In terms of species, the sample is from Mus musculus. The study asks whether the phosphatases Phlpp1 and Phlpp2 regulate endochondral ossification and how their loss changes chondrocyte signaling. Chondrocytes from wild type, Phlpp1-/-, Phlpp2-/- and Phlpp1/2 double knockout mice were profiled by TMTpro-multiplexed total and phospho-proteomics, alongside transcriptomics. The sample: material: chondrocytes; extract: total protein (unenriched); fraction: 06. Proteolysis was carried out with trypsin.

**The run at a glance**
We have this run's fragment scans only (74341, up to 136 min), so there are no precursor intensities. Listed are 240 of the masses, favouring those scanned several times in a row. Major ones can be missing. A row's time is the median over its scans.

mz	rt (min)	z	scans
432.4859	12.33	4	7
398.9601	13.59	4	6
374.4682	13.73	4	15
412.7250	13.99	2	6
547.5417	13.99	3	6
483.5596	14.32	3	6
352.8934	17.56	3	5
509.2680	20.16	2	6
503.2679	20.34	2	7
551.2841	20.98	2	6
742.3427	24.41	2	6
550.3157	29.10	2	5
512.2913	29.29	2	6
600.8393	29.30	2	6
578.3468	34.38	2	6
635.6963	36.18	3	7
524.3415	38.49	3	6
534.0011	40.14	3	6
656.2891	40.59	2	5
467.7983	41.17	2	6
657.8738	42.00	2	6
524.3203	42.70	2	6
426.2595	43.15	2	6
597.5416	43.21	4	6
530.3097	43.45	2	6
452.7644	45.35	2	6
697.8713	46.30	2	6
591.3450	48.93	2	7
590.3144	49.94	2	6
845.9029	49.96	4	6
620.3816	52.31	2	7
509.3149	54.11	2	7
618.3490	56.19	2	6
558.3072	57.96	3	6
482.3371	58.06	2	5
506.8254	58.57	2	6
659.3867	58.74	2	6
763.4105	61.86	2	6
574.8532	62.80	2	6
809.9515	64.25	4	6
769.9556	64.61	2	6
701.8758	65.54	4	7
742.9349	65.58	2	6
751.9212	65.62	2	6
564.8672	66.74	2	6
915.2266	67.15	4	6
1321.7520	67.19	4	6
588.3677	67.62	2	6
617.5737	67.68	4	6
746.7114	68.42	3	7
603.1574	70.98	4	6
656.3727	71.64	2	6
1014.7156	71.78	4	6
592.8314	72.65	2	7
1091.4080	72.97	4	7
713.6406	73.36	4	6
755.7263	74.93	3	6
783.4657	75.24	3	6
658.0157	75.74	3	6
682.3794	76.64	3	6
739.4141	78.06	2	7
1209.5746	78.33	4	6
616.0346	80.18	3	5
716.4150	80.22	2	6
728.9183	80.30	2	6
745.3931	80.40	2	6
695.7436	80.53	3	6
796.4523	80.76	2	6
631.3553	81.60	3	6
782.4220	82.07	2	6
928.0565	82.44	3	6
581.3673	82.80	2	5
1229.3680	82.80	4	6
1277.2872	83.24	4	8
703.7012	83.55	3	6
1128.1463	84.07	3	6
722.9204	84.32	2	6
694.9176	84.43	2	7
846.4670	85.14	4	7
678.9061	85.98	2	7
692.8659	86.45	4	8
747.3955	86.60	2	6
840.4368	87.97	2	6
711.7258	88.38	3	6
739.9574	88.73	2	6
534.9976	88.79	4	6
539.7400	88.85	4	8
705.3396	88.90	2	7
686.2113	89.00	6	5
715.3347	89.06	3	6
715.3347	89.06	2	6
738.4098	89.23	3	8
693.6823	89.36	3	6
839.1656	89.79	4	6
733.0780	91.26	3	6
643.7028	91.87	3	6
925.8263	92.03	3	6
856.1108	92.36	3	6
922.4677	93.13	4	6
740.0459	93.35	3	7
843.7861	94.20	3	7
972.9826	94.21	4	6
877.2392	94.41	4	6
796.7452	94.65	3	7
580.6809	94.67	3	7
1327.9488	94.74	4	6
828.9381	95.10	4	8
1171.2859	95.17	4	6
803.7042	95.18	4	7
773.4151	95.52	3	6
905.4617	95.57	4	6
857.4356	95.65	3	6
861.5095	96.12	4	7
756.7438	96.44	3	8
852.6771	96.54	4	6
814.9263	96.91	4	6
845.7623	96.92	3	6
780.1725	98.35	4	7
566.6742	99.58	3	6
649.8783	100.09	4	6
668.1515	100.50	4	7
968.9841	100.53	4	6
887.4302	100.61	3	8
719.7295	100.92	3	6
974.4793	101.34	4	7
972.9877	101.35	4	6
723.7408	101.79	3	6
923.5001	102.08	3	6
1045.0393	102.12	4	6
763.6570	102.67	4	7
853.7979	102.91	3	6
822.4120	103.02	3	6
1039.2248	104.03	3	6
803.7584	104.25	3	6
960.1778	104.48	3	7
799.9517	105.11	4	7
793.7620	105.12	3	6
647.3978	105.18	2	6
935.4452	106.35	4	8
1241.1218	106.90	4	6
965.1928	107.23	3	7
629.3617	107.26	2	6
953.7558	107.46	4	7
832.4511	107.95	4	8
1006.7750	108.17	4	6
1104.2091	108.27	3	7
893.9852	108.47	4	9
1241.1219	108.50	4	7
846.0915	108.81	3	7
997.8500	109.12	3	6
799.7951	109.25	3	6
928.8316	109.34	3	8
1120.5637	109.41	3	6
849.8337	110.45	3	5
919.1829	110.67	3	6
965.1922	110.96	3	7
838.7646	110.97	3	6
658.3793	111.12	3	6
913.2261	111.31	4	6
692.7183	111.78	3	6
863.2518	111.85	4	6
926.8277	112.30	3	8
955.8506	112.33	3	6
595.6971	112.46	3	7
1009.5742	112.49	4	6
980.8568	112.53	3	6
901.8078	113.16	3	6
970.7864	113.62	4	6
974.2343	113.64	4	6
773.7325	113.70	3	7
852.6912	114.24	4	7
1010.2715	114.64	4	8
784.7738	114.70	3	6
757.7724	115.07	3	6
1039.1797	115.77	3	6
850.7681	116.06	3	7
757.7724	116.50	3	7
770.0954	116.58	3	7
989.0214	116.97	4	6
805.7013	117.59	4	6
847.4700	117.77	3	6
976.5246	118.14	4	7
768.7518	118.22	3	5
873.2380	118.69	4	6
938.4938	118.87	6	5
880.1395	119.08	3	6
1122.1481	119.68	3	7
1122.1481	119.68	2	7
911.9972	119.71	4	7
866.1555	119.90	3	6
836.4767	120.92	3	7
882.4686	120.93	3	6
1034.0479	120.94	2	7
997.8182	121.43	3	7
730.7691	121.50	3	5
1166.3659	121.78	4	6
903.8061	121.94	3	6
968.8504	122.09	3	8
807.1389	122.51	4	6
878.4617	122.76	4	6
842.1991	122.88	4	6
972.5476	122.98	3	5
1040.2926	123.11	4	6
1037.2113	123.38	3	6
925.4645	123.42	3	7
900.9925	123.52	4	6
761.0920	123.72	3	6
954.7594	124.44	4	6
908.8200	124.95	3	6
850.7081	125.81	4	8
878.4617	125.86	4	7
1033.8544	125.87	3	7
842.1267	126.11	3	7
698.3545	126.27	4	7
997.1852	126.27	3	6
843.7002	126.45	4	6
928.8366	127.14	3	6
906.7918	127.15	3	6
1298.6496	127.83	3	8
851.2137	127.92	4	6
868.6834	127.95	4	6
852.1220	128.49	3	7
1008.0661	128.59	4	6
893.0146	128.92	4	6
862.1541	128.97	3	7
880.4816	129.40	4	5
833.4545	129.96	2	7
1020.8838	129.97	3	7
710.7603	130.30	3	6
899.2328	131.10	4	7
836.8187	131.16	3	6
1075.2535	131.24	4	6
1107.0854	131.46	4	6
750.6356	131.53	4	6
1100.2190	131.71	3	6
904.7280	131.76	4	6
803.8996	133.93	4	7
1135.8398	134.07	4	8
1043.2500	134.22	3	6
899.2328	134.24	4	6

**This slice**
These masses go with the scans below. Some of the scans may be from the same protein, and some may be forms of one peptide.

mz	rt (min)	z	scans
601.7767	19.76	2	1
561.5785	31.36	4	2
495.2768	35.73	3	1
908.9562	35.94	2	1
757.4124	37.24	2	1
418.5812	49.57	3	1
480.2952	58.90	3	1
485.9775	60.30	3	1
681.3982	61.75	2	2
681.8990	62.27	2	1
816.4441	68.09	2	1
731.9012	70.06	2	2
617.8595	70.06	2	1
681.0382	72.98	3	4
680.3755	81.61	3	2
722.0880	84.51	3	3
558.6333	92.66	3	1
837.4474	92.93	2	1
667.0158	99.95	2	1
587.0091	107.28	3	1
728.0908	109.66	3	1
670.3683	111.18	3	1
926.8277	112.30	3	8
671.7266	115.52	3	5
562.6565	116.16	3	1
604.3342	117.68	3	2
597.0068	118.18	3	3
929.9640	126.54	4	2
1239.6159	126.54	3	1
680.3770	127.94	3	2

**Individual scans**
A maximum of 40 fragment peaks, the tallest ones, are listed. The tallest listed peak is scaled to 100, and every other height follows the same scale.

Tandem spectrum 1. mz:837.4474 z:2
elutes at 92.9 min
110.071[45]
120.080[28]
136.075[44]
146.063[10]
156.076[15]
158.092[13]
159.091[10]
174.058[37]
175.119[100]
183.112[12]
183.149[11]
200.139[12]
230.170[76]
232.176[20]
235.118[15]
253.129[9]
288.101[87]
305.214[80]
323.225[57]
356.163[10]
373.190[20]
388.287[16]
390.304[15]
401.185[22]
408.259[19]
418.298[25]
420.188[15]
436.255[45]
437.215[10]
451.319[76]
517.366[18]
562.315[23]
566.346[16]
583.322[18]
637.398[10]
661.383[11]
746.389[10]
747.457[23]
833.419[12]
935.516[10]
Peptide: [+304.2071]-MFYSFQDK[+304.2071] (confidence 99%)
Source protein: Serine/threonine-protein kinase 38 (Stk38, Q91VJ4) (or a close relative)
Peak labels:
305.214: cleaved tag
451.319: y1
436.255: b1
136.075: imm Y
120.080: imm F
408.259: a1
583.322: b2
566.346: y2
833.419: b4
746.389: b3

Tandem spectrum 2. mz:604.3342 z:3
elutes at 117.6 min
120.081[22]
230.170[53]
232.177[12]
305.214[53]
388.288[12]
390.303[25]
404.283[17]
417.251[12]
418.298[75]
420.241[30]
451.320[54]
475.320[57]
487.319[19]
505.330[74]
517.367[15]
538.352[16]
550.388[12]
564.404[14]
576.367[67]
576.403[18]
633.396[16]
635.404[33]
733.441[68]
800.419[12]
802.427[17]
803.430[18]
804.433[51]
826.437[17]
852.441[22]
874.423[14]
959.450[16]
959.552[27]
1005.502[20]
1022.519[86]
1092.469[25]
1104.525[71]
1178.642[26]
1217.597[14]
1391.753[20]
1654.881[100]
Peptide: [+304.2071]-DGFIDLMELK[+304.2071] and a sodium ion in place of a proton (+21.982 Da), position not fixed by the fragments (confidence 40%); anything else (confidence 60%)
Source protein: EF-hand domain-containing protein D2 (Efhd2, Q9D8Y0) (or a close relative), if the peptide is right
Peak labels:
451.320: y1
305.214: cleaved tag
420.241: b1
959.552: y5
852.441: b5
120.081: imm F
1391.753: y9
564.404: y2

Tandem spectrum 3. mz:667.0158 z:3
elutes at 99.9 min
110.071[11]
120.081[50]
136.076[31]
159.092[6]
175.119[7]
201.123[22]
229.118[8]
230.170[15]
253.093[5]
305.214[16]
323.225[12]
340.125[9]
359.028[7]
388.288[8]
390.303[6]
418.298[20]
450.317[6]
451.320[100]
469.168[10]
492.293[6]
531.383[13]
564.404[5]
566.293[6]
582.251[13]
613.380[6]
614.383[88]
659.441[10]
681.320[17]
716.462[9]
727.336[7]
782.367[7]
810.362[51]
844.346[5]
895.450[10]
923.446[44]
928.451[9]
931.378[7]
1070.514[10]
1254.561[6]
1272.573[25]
Peptide: DLISHDELFSDIYK[+304.2071] (confidence 99%)
Source protein: Translationally-controlled tumor protein (Tpt1, P63028)
Peak labels:
451.320: y1
614.383: y2
810.362: b7
120.081: imm F
923.446: b8
136.076: imm Y
1272.573: b11
201.123: a2
681.320: b6
305.214: cleaved tag
110.071: imm H
1070.514: b9
469.168: int SHDE
895.450: a8
340.125: int SHD
229.118: b2
782.367: a7
566.293: b5
1254.561: b11-H2O
253.093: int HD

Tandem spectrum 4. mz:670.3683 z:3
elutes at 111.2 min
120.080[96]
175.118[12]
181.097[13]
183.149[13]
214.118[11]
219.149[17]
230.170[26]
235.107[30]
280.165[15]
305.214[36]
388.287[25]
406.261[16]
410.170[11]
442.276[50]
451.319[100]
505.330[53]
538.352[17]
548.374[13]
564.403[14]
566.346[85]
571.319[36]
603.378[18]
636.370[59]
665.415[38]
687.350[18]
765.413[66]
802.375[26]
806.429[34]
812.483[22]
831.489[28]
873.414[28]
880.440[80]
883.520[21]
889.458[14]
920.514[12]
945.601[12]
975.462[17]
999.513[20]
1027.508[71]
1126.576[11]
Peptide: [+304.2071]-TVMEN[+0.9840]FVAFVDK[+304.2071] (confidence 99%)
Source protein: Albumin (ALB, P02769, Bos taurus), a common contaminant
Peak labels:
451.319: y1
120.080: imm F
566.346: y2
880.440: b5
1027.508: b6
765.413: b4
636.370: b3
505.330: b2
665.415: y3
305.214: cleaved tag
812.483: y4
883.520: y5
999.513: a6
406.261: b1
1126.576: b7

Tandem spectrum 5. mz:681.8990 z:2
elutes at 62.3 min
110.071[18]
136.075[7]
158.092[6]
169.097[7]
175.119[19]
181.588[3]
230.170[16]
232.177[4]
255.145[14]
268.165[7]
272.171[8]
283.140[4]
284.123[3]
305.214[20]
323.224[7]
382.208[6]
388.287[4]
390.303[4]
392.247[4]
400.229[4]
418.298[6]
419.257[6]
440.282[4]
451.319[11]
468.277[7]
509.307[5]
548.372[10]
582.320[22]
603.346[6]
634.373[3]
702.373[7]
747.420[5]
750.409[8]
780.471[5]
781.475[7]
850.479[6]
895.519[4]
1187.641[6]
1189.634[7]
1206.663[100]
Peptide: [+304.2071]-YNPAVIQPR picked at isotope +1 (confidence 99%)
Source protein: Copper-transporting ATPase 1 (Atp7a, Q64430)
Peak labels:
582.320: b2
305.214: cleaved tag
175.119: y1
255.145: y2-NH3
272.171: y2
750.409: b4
781.475: y7+i
268.165: int PAV
136.075: imm Y
468.277: b1
158.092: y1-NH3
382.208: int NPAV
780.471: y7
509.307: int PAVIQ
440.282: a1
400.229: y3
283.140: int NPA

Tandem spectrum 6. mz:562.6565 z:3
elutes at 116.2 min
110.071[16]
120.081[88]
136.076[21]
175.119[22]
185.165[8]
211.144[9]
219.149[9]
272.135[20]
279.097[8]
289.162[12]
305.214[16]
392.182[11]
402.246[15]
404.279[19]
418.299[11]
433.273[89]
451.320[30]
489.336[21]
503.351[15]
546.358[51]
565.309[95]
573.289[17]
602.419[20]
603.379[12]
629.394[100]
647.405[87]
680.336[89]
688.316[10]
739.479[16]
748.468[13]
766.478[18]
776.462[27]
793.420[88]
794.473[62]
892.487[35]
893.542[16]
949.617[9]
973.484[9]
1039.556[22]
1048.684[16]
Peptide: [+304.2071]-QLTFVLDYINR (confidence 99%)
Source protein: WD repeat-containing protein 75 (Wdr75, Q3U821)
Peak labels:
629.394: b3-H2O
565.309: y4
680.336: y5
433.273: b1
120.081: imm F
793.420: y6
647.405: b3
794.473: b4
546.358: b2
892.487: y7
776.462: b4-H2O
1039.556: y8
175.119: y1
136.076: imm Y
272.135: y2-NH3
766.478: a4
305.214: cleaved tag
893.542: b5
402.246: y3
289.162: y2
392.182: int LDY
279.097: int DY
Probable co-eluting peptide: [+304.2071]-VVVHPLVLLSVVDHFNR (4+, m/z 562.59): b2 503.351, y4 573.289, b3 602.419, y5 688.316, b4 739.479, b6 949.617, y8 973.484, b7 1048.684

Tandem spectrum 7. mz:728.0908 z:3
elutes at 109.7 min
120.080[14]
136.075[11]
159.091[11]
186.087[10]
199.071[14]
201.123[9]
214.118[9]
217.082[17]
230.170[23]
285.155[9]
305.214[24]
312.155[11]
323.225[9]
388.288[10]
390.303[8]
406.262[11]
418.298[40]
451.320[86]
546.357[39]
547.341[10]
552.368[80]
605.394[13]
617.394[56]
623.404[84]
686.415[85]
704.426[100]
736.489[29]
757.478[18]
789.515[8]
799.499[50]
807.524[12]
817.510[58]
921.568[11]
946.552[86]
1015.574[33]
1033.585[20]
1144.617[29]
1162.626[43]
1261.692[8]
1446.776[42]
Peptide: [+304.2071]-LQASLESEVNALATK[+304.2071] (confidence 99%)
Source protein: Ankycorbin (Rai14, Q9EP71)
Peak labels:
704.426: b4
451.320: y1
946.552: b6
686.415: b4-H2O
623.404: y3
552.368: y2
817.510: b5
617.394: b3
799.499: b5-H2O
1162.626: b8
1446.776: b11
418.298: b1
546.357: b2
1015.574: b7-H2O
736.489: y4
1144.617: b8-H2O
305.214: cleaved tag
1033.585: b7
217.082: int ES
199.071: int ES-H2O
605.394: y3-H2O
807.524: y5
921.568: y6
186.087: int NA
285.155: int VNA
214.118: int VN
201.123: int SL
390.303: a1
789.515: y5-H2O
1261.692: b9

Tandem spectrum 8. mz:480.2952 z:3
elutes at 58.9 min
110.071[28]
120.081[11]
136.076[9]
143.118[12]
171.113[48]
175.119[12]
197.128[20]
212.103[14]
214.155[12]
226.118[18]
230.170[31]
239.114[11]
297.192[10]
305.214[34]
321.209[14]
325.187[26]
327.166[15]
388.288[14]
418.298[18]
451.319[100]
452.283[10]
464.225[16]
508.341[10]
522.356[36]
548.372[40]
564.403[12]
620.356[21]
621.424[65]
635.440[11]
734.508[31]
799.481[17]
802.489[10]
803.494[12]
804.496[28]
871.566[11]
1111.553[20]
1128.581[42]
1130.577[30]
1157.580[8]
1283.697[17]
Peptide: LGAPQTHLGLK[+304.2071] (confidence 99%)
Source protein: EF-hand domain-containing protein D2 (Efhd2, Q9D8Y0) (or a close relative)
Peak labels:
451.319: y1
621.424: y3
171.113: b2
305.214: cleaved tag
734.508: y4
110.071: imm H
226.118: int GAP
464.225: int PQTH
327.166: int PQT
143.118: a2
214.155: a3
564.403: y2
871.566: y5

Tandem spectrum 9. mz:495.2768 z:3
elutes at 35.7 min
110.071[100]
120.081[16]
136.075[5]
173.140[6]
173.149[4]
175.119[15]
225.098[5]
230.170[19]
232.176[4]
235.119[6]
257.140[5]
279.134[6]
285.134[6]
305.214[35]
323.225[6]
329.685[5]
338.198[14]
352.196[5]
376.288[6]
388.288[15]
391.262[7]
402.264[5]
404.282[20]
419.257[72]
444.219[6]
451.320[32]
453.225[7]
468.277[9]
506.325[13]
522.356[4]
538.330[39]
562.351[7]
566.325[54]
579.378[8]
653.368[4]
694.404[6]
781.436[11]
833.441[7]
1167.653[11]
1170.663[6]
Peptide: [+304.2071]-NFHSDQK[+304.2071] (confidence 99%)
Source protein: WD repeat-containing protein 75 (Wdr75, Q3U821)
Peak labels:
110.071: imm H
419.257: b1
566.325: b2
538.330: a2
305.214: cleaved tag
451.320: y1
120.081: imm F
781.436: y4
579.378: y2
391.262: a1
562.351: y2-NH3
453.225: b5(2+)
444.219: b5-H2O(2+)
694.404: y3
285.134: int FH
257.140: int FH-CO
352.196: b3(2+)
225.098: int HS

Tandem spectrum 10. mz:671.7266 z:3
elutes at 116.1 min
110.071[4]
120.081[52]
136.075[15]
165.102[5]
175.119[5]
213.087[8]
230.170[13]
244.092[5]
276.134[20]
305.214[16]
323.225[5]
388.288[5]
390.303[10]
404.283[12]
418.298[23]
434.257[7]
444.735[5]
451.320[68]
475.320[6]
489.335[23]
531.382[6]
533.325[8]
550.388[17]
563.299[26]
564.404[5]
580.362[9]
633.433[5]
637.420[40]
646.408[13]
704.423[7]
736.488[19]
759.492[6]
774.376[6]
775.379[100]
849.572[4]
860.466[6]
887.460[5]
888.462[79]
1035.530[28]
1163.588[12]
Peptide: [+304.2071]-EEPDIFQLVSVK[+304.2071] picked at isotope +1 (confidence 99%)
Source protein: WD repeat-containing protein 75 (Wdr75, Q3U821)
Peak labels:
775.379: b4
888.462: b5
451.320: y1
120.081: imm F
637.420: y3
1035.530: b6
563.299: b2
276.134: int FQ
736.488: y4
550.388: y2
305.214: cleaved tag
1163.588: b7
213.087: int PD
434.257: b1
860.466: a5
849.572: y5

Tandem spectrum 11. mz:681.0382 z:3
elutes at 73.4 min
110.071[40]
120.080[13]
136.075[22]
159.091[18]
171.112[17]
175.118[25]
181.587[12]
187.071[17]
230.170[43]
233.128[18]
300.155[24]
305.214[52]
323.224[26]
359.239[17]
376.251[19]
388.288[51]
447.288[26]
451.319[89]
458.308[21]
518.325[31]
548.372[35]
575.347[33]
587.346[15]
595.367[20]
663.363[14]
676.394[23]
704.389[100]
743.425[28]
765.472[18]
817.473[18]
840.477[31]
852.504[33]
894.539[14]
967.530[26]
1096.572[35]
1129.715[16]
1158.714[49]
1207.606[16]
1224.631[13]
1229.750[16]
Peptide: [+304.2071]-AAAGELQEDSGLHVLAR (confidence 99%)
Source protein: a variant or close relative of EF-hand domain-containing protein D2 (Efhd2, Q9D8Y0)
Peak labels:
704.389: b5
305.214: cleaved tag
110.071: imm H
1096.572: y10
852.504: y8
575.347: b4
518.325: b3
967.530: y9
447.288: b2
175.118: y1
300.155: int GEL
676.394: a5
458.308: y4
595.367: y5
376.251: b1
817.473: b6
765.472: y7
187.071: int GE
359.239: y3
171.112: int GL
1207.606: y11-NH3
1224.631: y11

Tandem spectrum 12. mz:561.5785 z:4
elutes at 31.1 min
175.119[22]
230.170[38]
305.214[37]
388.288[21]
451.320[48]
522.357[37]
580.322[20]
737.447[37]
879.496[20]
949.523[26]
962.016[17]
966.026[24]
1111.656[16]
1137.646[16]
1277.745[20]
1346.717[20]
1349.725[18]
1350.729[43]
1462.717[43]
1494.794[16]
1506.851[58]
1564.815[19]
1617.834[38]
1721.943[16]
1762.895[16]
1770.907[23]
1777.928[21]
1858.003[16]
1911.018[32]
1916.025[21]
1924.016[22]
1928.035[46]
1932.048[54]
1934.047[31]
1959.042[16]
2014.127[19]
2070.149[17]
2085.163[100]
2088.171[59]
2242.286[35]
Peptide: [+304.2071]-RQGESK[+304.2071]PDSQAK[+304.2071] (confidence 90%)
Source protein: Transcription elongation factor A protein-like 5 (Tceal5, Q8CCT4) (or a close relative)
Peak labels:
1506.851: b8
451.320: y1
305.214: cleaved tag
522.357: y2
737.447: y4
949.523: y6
1277.745: b6-NH3
1721.943: b10

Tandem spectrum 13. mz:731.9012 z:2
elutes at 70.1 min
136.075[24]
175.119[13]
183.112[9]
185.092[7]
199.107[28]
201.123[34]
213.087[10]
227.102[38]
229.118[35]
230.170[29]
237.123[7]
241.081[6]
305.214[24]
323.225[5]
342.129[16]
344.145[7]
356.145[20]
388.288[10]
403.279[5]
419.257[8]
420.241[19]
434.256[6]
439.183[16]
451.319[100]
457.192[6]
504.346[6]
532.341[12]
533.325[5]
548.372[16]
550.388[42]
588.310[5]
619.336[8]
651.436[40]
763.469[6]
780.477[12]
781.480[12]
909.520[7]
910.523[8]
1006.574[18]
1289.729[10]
Peptide: IDIDPEETVK[+304.2071] (confidence 99%)
Source protein: UV excision repair protein RAD23 homolog B (Rad23b, P54728)
Peak labels:
451.319: y1
550.388: y2
651.436: y3
227.102: int PE
229.118: b2
201.123: a2
199.107: int PE-CO
305.214: cleaved tag
356.145: int PEE
1006.574: y6
342.129: int DPE
780.477: y4
213.087: int DP
910.523: y5+i
909.520: y5
344.145: int DID
185.092: int DP-CO
457.192: int PEET

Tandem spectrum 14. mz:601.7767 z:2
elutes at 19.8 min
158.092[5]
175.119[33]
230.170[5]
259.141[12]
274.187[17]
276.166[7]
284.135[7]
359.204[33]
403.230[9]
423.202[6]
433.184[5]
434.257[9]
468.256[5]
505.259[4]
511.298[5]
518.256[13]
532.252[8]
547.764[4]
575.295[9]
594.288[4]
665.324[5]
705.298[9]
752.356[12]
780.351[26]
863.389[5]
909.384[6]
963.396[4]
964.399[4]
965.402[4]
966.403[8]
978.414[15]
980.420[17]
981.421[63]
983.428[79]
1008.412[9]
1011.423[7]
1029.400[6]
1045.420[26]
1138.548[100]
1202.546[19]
Peptide: [+304.2071]-EC[+57.0215]ADM[+15.9949]TR (confidence 99%)
Source protein: Transcription elongation factor A protein-like 5 (Tceal5, Q8CCT4) (or a close relative)
Peak labels:
175.119: y1
359.204: y3-CH4SO
780.351: b4
1202.546: precursor
752.356: a4
259.141: y2-NH3
705.298: y6-CH4SO
434.257: b1
276.166: y2
423.202: y3
909.384: b5-H2O
158.092: y1-NH3
863.389: b5-CH4SO
665.324: b3
594.288: b2

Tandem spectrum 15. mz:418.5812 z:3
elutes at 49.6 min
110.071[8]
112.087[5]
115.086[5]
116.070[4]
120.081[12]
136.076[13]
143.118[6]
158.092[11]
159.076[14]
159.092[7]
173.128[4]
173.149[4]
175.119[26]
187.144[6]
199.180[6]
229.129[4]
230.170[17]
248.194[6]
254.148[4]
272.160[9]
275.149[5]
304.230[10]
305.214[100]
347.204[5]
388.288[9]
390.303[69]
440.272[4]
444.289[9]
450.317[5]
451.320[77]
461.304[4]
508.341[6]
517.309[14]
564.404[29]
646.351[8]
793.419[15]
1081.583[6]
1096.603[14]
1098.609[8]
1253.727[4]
Peptide: [+304.2071]-RFEGLTAR (confidence 99%)
Source protein: Serine/threonine-protein kinase 38 (Stk38, Q91VJ4)
Peak labels:
305.214: cleaved tag
175.119: y1
793.419: y7
517.309: y5
120.081: imm F
158.092: y1-NH3
646.351: y6
112.087: imm R-NH3
347.204: y3
229.129: y2-NH3
1253.727: precursor

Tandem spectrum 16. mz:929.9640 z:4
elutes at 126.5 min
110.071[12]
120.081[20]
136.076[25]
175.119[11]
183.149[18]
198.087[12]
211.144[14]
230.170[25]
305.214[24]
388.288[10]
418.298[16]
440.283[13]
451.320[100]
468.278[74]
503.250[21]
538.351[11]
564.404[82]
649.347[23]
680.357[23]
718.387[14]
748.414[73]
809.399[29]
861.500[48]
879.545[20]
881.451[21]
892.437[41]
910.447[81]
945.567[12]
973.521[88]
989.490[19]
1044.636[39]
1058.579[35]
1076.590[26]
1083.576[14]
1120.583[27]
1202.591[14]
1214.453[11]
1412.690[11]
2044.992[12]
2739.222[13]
Peptide: [+304.2071]-YPDETPLYEIFSQENLEDNDVSDILK[+304.2071] with a sodium ion in place of a proton (+21.982 Da); the site is not settled (confidence 40%); anything else (confidence 60%)
Source protein: RWD domain-containing protein 1 (Rwdd1, Q9CQK7), if the peptide is right
Peak labels:
451.320: y1
564.404: y2
910.447: b5
468.278: b1
892.437: b5-H2O
809.399: b4
1120.583: b7
136.076: imm Y
305.214: cleaved tag
680.357: b3
503.250: int PLYE
120.081: imm F
879.545: y5
989.490: b6-H2O
183.149: int PL-CO
211.144: int PL
2739.222: b20
2044.992: y15
1412.690: b9

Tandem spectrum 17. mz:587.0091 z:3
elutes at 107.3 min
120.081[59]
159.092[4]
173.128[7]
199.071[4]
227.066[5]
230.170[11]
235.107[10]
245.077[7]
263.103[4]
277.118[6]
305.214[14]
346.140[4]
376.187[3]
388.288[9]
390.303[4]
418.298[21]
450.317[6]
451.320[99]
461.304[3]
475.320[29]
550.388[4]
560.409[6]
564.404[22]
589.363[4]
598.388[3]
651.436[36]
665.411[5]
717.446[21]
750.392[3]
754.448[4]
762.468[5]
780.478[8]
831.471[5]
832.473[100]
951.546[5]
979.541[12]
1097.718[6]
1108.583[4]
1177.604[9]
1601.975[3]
Peptide: [+304.2071]-LGLEDFESLK[+304.2071] (confidence 99%)
Source protein: Serine/threonine-protein kinase 38 (Stk38, Q91VJ4)
Peak labels:
832.473: b5
451.320: y1
120.081: imm F
651.436: y3
475.320: b2
564.404: y2
717.446: b4
418.298: b1
305.214: cleaved tag
979.541: b6
235.107: int DF-CO
1177.604: b8-H2O
780.478: y4
245.077: int ED
560.409: a3
277.118: int FE
762.468: y4-H2O
227.066: int ED-H2O
951.546: a6
390.303: a1
1108.583: b7
263.103: int DF

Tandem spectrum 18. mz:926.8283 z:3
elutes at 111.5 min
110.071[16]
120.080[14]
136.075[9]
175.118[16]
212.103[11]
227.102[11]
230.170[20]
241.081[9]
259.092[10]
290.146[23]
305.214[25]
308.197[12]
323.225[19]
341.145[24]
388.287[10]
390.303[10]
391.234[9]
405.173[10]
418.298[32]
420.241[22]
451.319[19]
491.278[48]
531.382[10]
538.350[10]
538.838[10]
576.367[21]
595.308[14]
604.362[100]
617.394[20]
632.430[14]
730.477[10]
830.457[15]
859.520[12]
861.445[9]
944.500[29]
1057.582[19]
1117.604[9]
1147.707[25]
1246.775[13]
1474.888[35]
Peptide: [+304.2071]-DAIPENLPPLTADFAEDK[+304.2071]DV (confidence 90%)
Source protein: Albumin (ALB, P02769, Bos taurus), a common contaminant
Peak labels:
604.362: b3
491.278: b2
944.500: b6
305.214: cleaved tag
341.145: int PEN
420.241: b1
576.367: a3
1057.582: b7
830.457: b5
120.080: imm F
595.308: int PPLTAD
308.197: int LPP
861.445: y13(2+)

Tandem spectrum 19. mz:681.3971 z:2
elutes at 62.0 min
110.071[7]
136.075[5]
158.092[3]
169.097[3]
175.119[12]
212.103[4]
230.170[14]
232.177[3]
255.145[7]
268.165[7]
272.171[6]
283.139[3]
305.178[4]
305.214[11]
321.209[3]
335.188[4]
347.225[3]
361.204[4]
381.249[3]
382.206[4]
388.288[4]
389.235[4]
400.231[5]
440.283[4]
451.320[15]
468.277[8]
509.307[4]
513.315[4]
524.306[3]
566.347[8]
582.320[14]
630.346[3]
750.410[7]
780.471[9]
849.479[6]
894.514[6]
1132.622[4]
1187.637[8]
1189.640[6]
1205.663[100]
Peptide: [+304.2071]-YNPAVIQPR (confidence 99%)
Source protein: Copper-transporting ATPase 1 (Atp7a, Q64430)
Peak labels:
582.320: b2
175.119: y1
305.214: cleaved tag
780.471: y7
468.277: b1
255.145: y2-NH3
268.165: int PAV
750.410: b4
272.171: y2
894.514: y8
849.479: b5
400.231: y3
136.075: imm Y
382.206: int NPAV
513.315: y4
509.307: int PAVIQ
440.283: a1
158.092: y1-NH3
381.249: int PAVI
283.139: int NPA

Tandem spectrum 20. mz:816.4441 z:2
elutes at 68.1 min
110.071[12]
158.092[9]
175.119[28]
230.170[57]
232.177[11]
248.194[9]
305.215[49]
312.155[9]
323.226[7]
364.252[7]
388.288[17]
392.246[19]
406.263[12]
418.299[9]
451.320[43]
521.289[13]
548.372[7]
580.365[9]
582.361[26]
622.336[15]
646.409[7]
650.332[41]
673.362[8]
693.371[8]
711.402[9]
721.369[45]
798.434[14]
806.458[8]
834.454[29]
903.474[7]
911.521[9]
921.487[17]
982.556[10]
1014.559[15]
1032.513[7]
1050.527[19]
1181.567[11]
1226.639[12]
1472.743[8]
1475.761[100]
Peptide: [+304.2071]-SEEALSEMK[+304.2071] (confidence 99%)
Source protein: Ankycorbin (Rai14, Q9EP71)
Peak labels:
305.215: cleaved tag
721.369: b4
451.320: y1
650.332: b3
834.454: b5
582.361: y2
392.246: b1
1050.527: b7
921.487: b6
622.336: a3
798.434: y4
521.289: b2
1181.567: b8
982.556: y6
711.402: y3
911.521: y5
693.371: a4
806.458: a5
364.252: a1
1032.513: b7-H2O
903.474: b6-H2O

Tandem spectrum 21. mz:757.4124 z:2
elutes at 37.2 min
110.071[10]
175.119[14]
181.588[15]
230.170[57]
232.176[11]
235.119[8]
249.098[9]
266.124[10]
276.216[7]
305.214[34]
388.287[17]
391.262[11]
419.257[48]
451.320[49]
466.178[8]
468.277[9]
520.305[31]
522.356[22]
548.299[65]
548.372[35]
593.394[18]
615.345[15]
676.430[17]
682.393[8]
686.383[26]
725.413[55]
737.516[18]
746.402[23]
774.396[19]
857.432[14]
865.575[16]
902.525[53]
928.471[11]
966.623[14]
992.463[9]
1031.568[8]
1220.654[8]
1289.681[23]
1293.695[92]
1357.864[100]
Peptide: [+304.2071]-NEPEM[+15.9949]AAK[+304.2071] (confidence 99%)
Source protein: Alpha-2-macroglobulin receptor-associated protein (Lrpap1, P55302)
Peak labels:
548.299: b2
725.413: precursor-CH4SO(2+)
902.525: y6-CH4SO
451.320: y1
419.257: b1
305.214: cleaved tag
520.305: a2
746.402: a4
522.356: y2
774.396: b4
593.394: y3
676.430: y4-CH4SO
857.432: b5-CH4SO
928.471: b6-CH4SO
391.262: a1
992.463: b6
1031.568: y7-CH4SO

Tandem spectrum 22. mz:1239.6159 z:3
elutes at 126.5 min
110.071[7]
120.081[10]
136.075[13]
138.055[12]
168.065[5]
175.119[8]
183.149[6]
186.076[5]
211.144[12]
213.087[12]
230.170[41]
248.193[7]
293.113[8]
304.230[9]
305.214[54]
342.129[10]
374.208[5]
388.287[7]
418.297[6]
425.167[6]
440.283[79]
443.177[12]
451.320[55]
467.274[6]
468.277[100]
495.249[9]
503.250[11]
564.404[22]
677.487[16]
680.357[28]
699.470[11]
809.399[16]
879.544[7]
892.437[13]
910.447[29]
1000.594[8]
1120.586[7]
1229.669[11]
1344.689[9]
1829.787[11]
Peptide: [+304.2071]-YPDETPLYEIFSQENLEDNDVSDILK[+304.2071], carrying a sodium ion in place of a proton (+21.982 Da) at an undetermined site (confidence 40%); anything else (confidence 60%)
Source protein: RWD domain-containing protein 1 (Rwdd1, Q9CQK7), if the peptide is right
Peak labels:
468.277: b1
451.320: y1
305.214: cleaved tag
910.447: b5
680.357: b3
564.404: y2
677.487: y3
809.399: b4
136.075: imm Y
892.437: b5-H2O
213.087: int PD
443.177: int PDET
211.144: int PL
503.250: int PLYE
1229.669: y8
120.081: imm F
342.129: int PDE
1344.689: y9
293.113: int YE
879.544: y5
1120.586: b7
183.149: int PL-CO
374.208: int PLY

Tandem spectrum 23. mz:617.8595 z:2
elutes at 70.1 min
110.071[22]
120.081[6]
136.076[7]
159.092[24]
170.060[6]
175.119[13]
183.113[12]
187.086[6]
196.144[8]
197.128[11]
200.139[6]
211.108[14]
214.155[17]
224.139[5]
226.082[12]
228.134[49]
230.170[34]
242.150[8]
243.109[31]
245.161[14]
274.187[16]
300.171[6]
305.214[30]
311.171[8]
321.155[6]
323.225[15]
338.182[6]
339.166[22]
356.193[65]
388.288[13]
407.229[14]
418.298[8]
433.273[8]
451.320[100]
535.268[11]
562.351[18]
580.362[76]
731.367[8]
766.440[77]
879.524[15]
Peptide: LNQLWEK[+304.2071] (confidence 99%)
Source protein: Alpha-2-macroglobulin receptor-associated protein (Lrpap1, P55302)
Peak labels:
451.320: y1
766.440: y3
580.362: y2
356.193: b3
228.134: b2
243.109: int NQ
305.214: cleaved tag
159.092: imm W
339.166: b3-NH3
562.351: y2-H2O
214.155: int QL-CO
879.524: y4
211.108: b2-NH3
242.150: int QL
300.171: int LW
200.139: a2
338.182: b3-H2O

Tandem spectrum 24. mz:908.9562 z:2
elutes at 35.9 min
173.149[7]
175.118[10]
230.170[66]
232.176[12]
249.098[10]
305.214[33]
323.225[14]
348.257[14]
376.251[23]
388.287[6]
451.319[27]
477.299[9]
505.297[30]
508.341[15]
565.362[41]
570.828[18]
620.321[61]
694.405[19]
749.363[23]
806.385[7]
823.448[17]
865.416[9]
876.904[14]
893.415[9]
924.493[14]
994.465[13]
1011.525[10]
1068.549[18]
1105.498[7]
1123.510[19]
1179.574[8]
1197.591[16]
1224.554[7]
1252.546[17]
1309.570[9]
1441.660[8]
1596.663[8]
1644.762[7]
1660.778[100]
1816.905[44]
Peptide: [+304.2071]-AEDEGSTEEGGK[+304.2071] (confidence 99%)
Source protein: Transcription elongation factor A protein-like 5 (Tceal5, Q8CCT4)
Peak labels:
620.321: b3
1816.905: precursor
565.362: y3
305.214: cleaved tag
505.297: b2
451.319: y1
749.363: b4
376.251: b1
694.405: y4
1123.510: b8
1068.549: y8
823.448: y5
1252.546: b9
1197.591: y9
508.341: y2
348.257: a1
924.493: y6
994.465: b7
1011.525: y7
1309.570: b10
893.415: b6
477.299: a2
865.416: a6
1179.574: y9-H2O
1441.660: y11
1224.554: a9
1105.498: b8-H2O
806.385: b5

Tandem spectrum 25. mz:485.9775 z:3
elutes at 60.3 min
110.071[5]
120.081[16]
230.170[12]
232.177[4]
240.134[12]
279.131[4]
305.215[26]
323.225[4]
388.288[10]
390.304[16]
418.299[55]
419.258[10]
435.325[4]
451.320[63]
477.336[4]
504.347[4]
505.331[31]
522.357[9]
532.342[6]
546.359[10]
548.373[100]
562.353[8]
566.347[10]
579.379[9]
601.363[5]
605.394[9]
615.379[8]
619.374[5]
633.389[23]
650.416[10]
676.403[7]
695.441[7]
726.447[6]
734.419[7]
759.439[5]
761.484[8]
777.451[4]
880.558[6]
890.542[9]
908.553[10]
Peptide: LSQK[+304.2071]FPK[+304.2071] (confidence 90%)
Source protein: Albumin (ALB, P02769, Bos taurus), a common contaminant
Peak labels:
548.373: y2
451.320: y1
305.215: cleaved tag
120.081: imm F
908.553: b5
890.542: b5-H2O
761.484: b4
695.441: y3
880.558: a5

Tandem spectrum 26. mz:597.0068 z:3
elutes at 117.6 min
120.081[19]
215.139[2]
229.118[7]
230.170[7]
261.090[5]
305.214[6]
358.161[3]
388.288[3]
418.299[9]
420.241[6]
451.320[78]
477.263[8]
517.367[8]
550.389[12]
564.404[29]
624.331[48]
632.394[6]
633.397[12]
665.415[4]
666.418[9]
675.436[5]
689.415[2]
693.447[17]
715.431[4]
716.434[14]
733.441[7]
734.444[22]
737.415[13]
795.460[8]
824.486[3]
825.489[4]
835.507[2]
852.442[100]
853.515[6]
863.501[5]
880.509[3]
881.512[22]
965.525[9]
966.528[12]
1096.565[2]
Peptide: [+304.2071]-DGFIDLMELK[+304.2071] (confidence 99%)
Source protein: EF-hand domain-containing protein D2 (Efhd2, Q9D8Y0) (or a close relative)
Peak labels:
852.442: b5
451.320: y1
624.331: b3
564.404: y2
120.081: imm F
693.447: y3
737.415: b4
965.525: b6
477.263: b2
229.118: int ID
305.214: cleaved tag
420.241: b1
261.090: int ME
675.436: y3-H2O
824.486: y4
1096.565: b7
Probable co-eluting peptide: [+304.2071]-LVDTFLEDVK[+304.2071] (3+, m/z 596.35): b2 517.367, y2 550.389, b3 632.394, y3 665.415, b4 733.441, b5 880.509

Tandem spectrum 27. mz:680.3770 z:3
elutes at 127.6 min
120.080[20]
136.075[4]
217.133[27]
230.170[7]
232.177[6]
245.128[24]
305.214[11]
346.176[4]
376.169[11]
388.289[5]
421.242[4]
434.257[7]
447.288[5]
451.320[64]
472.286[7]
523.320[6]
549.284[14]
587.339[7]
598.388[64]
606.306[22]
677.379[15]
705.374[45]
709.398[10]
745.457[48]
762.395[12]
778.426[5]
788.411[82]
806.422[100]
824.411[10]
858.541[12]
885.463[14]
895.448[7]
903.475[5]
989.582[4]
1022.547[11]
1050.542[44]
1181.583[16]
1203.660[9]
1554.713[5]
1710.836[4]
Peptide: [+304.2071]-EDGVTPFMIFFK[+304.2071] (confidence 99%)
Source protein: Translationally-controlled tumor protein (Tpt1, P63028)
Peak labels:
806.422: b5
788.411: b5-H2O
451.320: y1
598.388: y2
745.457: y3
705.374: b4
1050.542: b7
217.133: int PF-CO
245.128: int PF
606.306: b3
120.080: imm F
1181.583: b8
677.379: a4
885.463: b6-H2O
549.284: b2
858.541: y4
376.169: int PFM
1022.547: a7
305.214: cleaved tag
434.257: b1
778.426: a5
903.475: b6
989.582: y5
346.176: int TPF

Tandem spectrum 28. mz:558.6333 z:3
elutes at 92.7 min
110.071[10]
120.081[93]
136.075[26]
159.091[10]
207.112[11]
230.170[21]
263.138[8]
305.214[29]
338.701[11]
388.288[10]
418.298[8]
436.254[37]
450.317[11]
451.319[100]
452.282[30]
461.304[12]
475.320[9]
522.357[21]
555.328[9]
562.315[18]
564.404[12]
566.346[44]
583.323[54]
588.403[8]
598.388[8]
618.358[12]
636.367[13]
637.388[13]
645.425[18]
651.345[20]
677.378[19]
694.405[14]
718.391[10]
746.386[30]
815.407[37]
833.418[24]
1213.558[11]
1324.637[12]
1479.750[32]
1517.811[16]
The same neutral mass as scan 1, in a different charge state and at about the same time. Shared peaks include scan 1's b1, b2, b3, b4, y1 and y2.
Peptide: [+304.2071]-MFYSFQDK[+304.2071] (confidence 99%)
Source protein: Serine/threonine-protein kinase 38 (Stk38, Q91VJ4) (or a close relative)
Peak labels:
451.319: y1
120.081: imm F
583.323: b2
566.346: y2
815.407: b4-H2O
436.254: b1
746.386: b3
305.214: cleaved tag
136.075: imm Y
833.418: b4
677.378: y3-NH3
694.405: y3
338.701: y3-H2O(2+)
718.391: a3
555.328: a2

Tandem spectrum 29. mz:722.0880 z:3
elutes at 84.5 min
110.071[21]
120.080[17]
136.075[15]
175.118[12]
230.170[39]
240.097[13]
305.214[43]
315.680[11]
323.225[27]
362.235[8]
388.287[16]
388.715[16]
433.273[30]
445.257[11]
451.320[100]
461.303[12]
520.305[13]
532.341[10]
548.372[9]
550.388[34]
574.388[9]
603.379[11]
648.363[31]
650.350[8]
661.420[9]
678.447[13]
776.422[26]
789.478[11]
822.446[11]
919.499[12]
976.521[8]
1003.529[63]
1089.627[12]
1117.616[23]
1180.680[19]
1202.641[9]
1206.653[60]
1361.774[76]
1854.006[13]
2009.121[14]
Peptide: [+304.2071]-QSQQLDLLQQQVK[+304.2071] (confidence 99%)
Source protein: Ankycorbin (Rai14, Q9EP71)
Peak labels:
451.320: y1
305.214: cleaved tag
550.388: y2
648.363: b3
433.273: b1
776.422: b4
1117.616: b7
678.447: y3
520.305: b2
1089.627: a7
789.478: y4-NH3
661.420: y3-NH3

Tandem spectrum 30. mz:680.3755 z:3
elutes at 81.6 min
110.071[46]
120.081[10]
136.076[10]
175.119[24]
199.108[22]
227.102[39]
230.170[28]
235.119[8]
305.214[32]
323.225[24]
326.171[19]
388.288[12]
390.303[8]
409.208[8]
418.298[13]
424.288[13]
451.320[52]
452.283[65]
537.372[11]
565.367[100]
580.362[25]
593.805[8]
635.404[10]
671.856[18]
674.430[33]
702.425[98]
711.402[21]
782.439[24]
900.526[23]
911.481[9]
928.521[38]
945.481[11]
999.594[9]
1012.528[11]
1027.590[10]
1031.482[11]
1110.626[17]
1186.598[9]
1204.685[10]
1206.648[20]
Peptide: [+304.2071]-FLHPEVTEAMEK[+304.2071] (confidence 99%)
Source protein: Ubiquitin-like protein 4A (Ubl4a, P21126)
Peak labels:
565.367: b2
702.425: b3
452.283: b1
451.320: y1
110.071: imm H
227.102: int PE
928.521: b5
674.430: a3
305.214: cleaved tag
580.362: y2
782.439: y4
900.526: a5
199.108: int PE-CO
711.402: y3
326.171: int PEV
1110.626: b7-H2O
424.288: a1
537.372: a2
1012.528: y6
120.081: imm F
1027.590: b6
911.481: y5
999.594: a6
235.119: int HP

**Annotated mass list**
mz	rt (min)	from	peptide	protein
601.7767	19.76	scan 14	[+304.2071]-EC[+57.0215]ADM[+15.9949]TR	Tceal5 (or a close relative)
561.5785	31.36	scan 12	[+304.2071]-RQGESK[+304.2071]PDSQAK[+304.2071]	Tceal5 (or a close relative)
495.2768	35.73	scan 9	[+304.2071]-NFHSDQK[+304.2071]	Wdr75
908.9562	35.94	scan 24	[+304.2071]-AEDEGSTEEGGK[+304.2071]	Tceal5
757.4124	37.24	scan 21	[+304.2071]-NEPEM[+15.9949]AAK[+304.2071]	Lrpap1
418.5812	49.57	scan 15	[+304.2071]-RFEGLTAR	Stk38
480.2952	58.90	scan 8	LGAPQTHLGLK[+304.2071]	Efhd2 (or a close relative)
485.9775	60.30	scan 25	LSQK[+304.2071]FPK[+304.2071]	ALB of Bos taurus, a contaminant
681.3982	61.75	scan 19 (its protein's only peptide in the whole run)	[+304.2071]-YNPAVIQPR	Atp7a (rests on one peptide)
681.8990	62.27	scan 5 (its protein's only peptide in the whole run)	[+304.2071]-YNPAVIQPR picked at isotope +1	Atp7a (rests on one peptide)
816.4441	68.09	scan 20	[+304.2071]-SEEALSEMK[+304.2071]	Rai14
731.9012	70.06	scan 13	IDIDPEETVK[+304.2071]	Rad23b
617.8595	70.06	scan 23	LNQLWEK[+304.2071]	Lrpap1
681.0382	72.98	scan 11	[+304.2071]-AAAGELQEDSGLHVLAR	a variant or close relative of Efhd2
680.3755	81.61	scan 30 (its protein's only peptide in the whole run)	[+304.2071]-FLHPEVTEAMEK[+304.2071]	Ubl4a (rests on one peptide)
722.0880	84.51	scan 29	[+304.2071]-QSQQLDLLQQQVK[+304.2071]	Rai14
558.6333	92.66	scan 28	[+304.2071]-MFYSFQDK[+304.2071]	Stk38 (or a close relative)
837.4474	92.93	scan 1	[+304.2071]-MFYSFQDK[+304.2071]	Stk38 (or a close relative)
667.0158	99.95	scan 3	DLISHDELFSDIYK[+304.2071]	Tpt1
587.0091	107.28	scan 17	[+304.2071]-LGLEDFESLK[+304.2071]	Stk38
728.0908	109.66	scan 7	[+304.2071]-LQASLESEVNALATK[+304.2071]	Rai14
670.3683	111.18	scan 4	[+304.2071]-TVMEN[+0.9840]FVAFVDK[+304.2071]	ALB of Bos taurus, a contaminant
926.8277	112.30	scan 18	[+304.2071]-DAIPENLPPLTADFAEDK[+304.2071]DV	ALB of Bos taurus, a contaminant
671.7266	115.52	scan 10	[+304.2071]-EEPDIFQLVSVK[+304.2071] picked at isotope +1	Wdr75
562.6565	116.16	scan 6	[+304.2071]-QLTFVLDYINR	Wdr75
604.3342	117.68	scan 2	[+304.2071]-DGFIDLMELK[+304.2071] + a sodium ion in place of a proton (+21.982 Da) (site open) (only a guess)	Efhd2 (or a close relative), if the peptide is right
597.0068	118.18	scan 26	[+304.2071]-DGFIDLMELK[+304.2071]	Efhd2 (or a close relative)
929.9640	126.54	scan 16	[+304.2071]-YPDETPLYEIFSQENLEDNDVSDILK[+304.2071] with a sodium ion in place of a proton (+21.982 Da); the site is not settled (only a guess)	Rwdd1, if the peptide is right
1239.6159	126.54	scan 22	[+304.2071]-YPDETPLYEIFSQENLEDNDVSDILK[+304.2071] + a sodium ion in place of a proton (+21.982 Da) (site open) (only a guess)	Rwdd1, if the peptide is right
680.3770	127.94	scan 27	[+304.2071]-EDGVTPFMIFFK[+304.2071]	Tpt1

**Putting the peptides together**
- Scans 1, 15, 17 and 28: 3 peptides of Serine/threonine-protein kinase 38 (Stk38, Q91VJ4). These scans cover residues 84-93, 152-159 and 447-454 of its 465 residues. 1 of the peptides could also come from a close relative.
- Scans 3 and 27: 2 peptides of Translationally-controlled tumor protein (Tpt1, P63028). These scans cover residues 6-19 and 153-164 of its 172 residues.
- Scans 4, 18 and 25: 3 peptides of Albumin (ALB, P02769, Bos taurus), a common contaminant. These scans cover residues 242-248, 319-338 and 569-580 of its 607 residues.
- Scans 6, 9 and 10: 3 peptides of WD repeat-containing protein 75 (Wdr75, Q3U821). These scans cover residues 121-132, 145-155 and 231-237 of its 830 residues.
- Scans 7, 20 and 29: 3 peptides of Ankycorbin (Rai14, Q9EP71). These scans cover residues 694-702, 791-805 and 913-925 of its 979 residues.
- Scans 8, 11 and 26: 3 peptides of EF-hand domain-containing protein D2 (Efhd2, Q9D8Y0) or of its close relatives. Scan 2 may belong here too.
- Scans 12, 14 and 24: 3 peptides of Transcription elongation factor A protein-like 5 (Tceal5, Q8CCT4). These scans cover residues 18-29, 77-88 and 141-147 of its 200 residues. 2 of the peptides could also come from a close relative.
- Scans 21 and 23: 2 peptides of Alpha-2-macroglobulin receptor-associated protein (Lrpap1, P55302). These scans cover residues 43-50 and 62-68 of its 360 residues.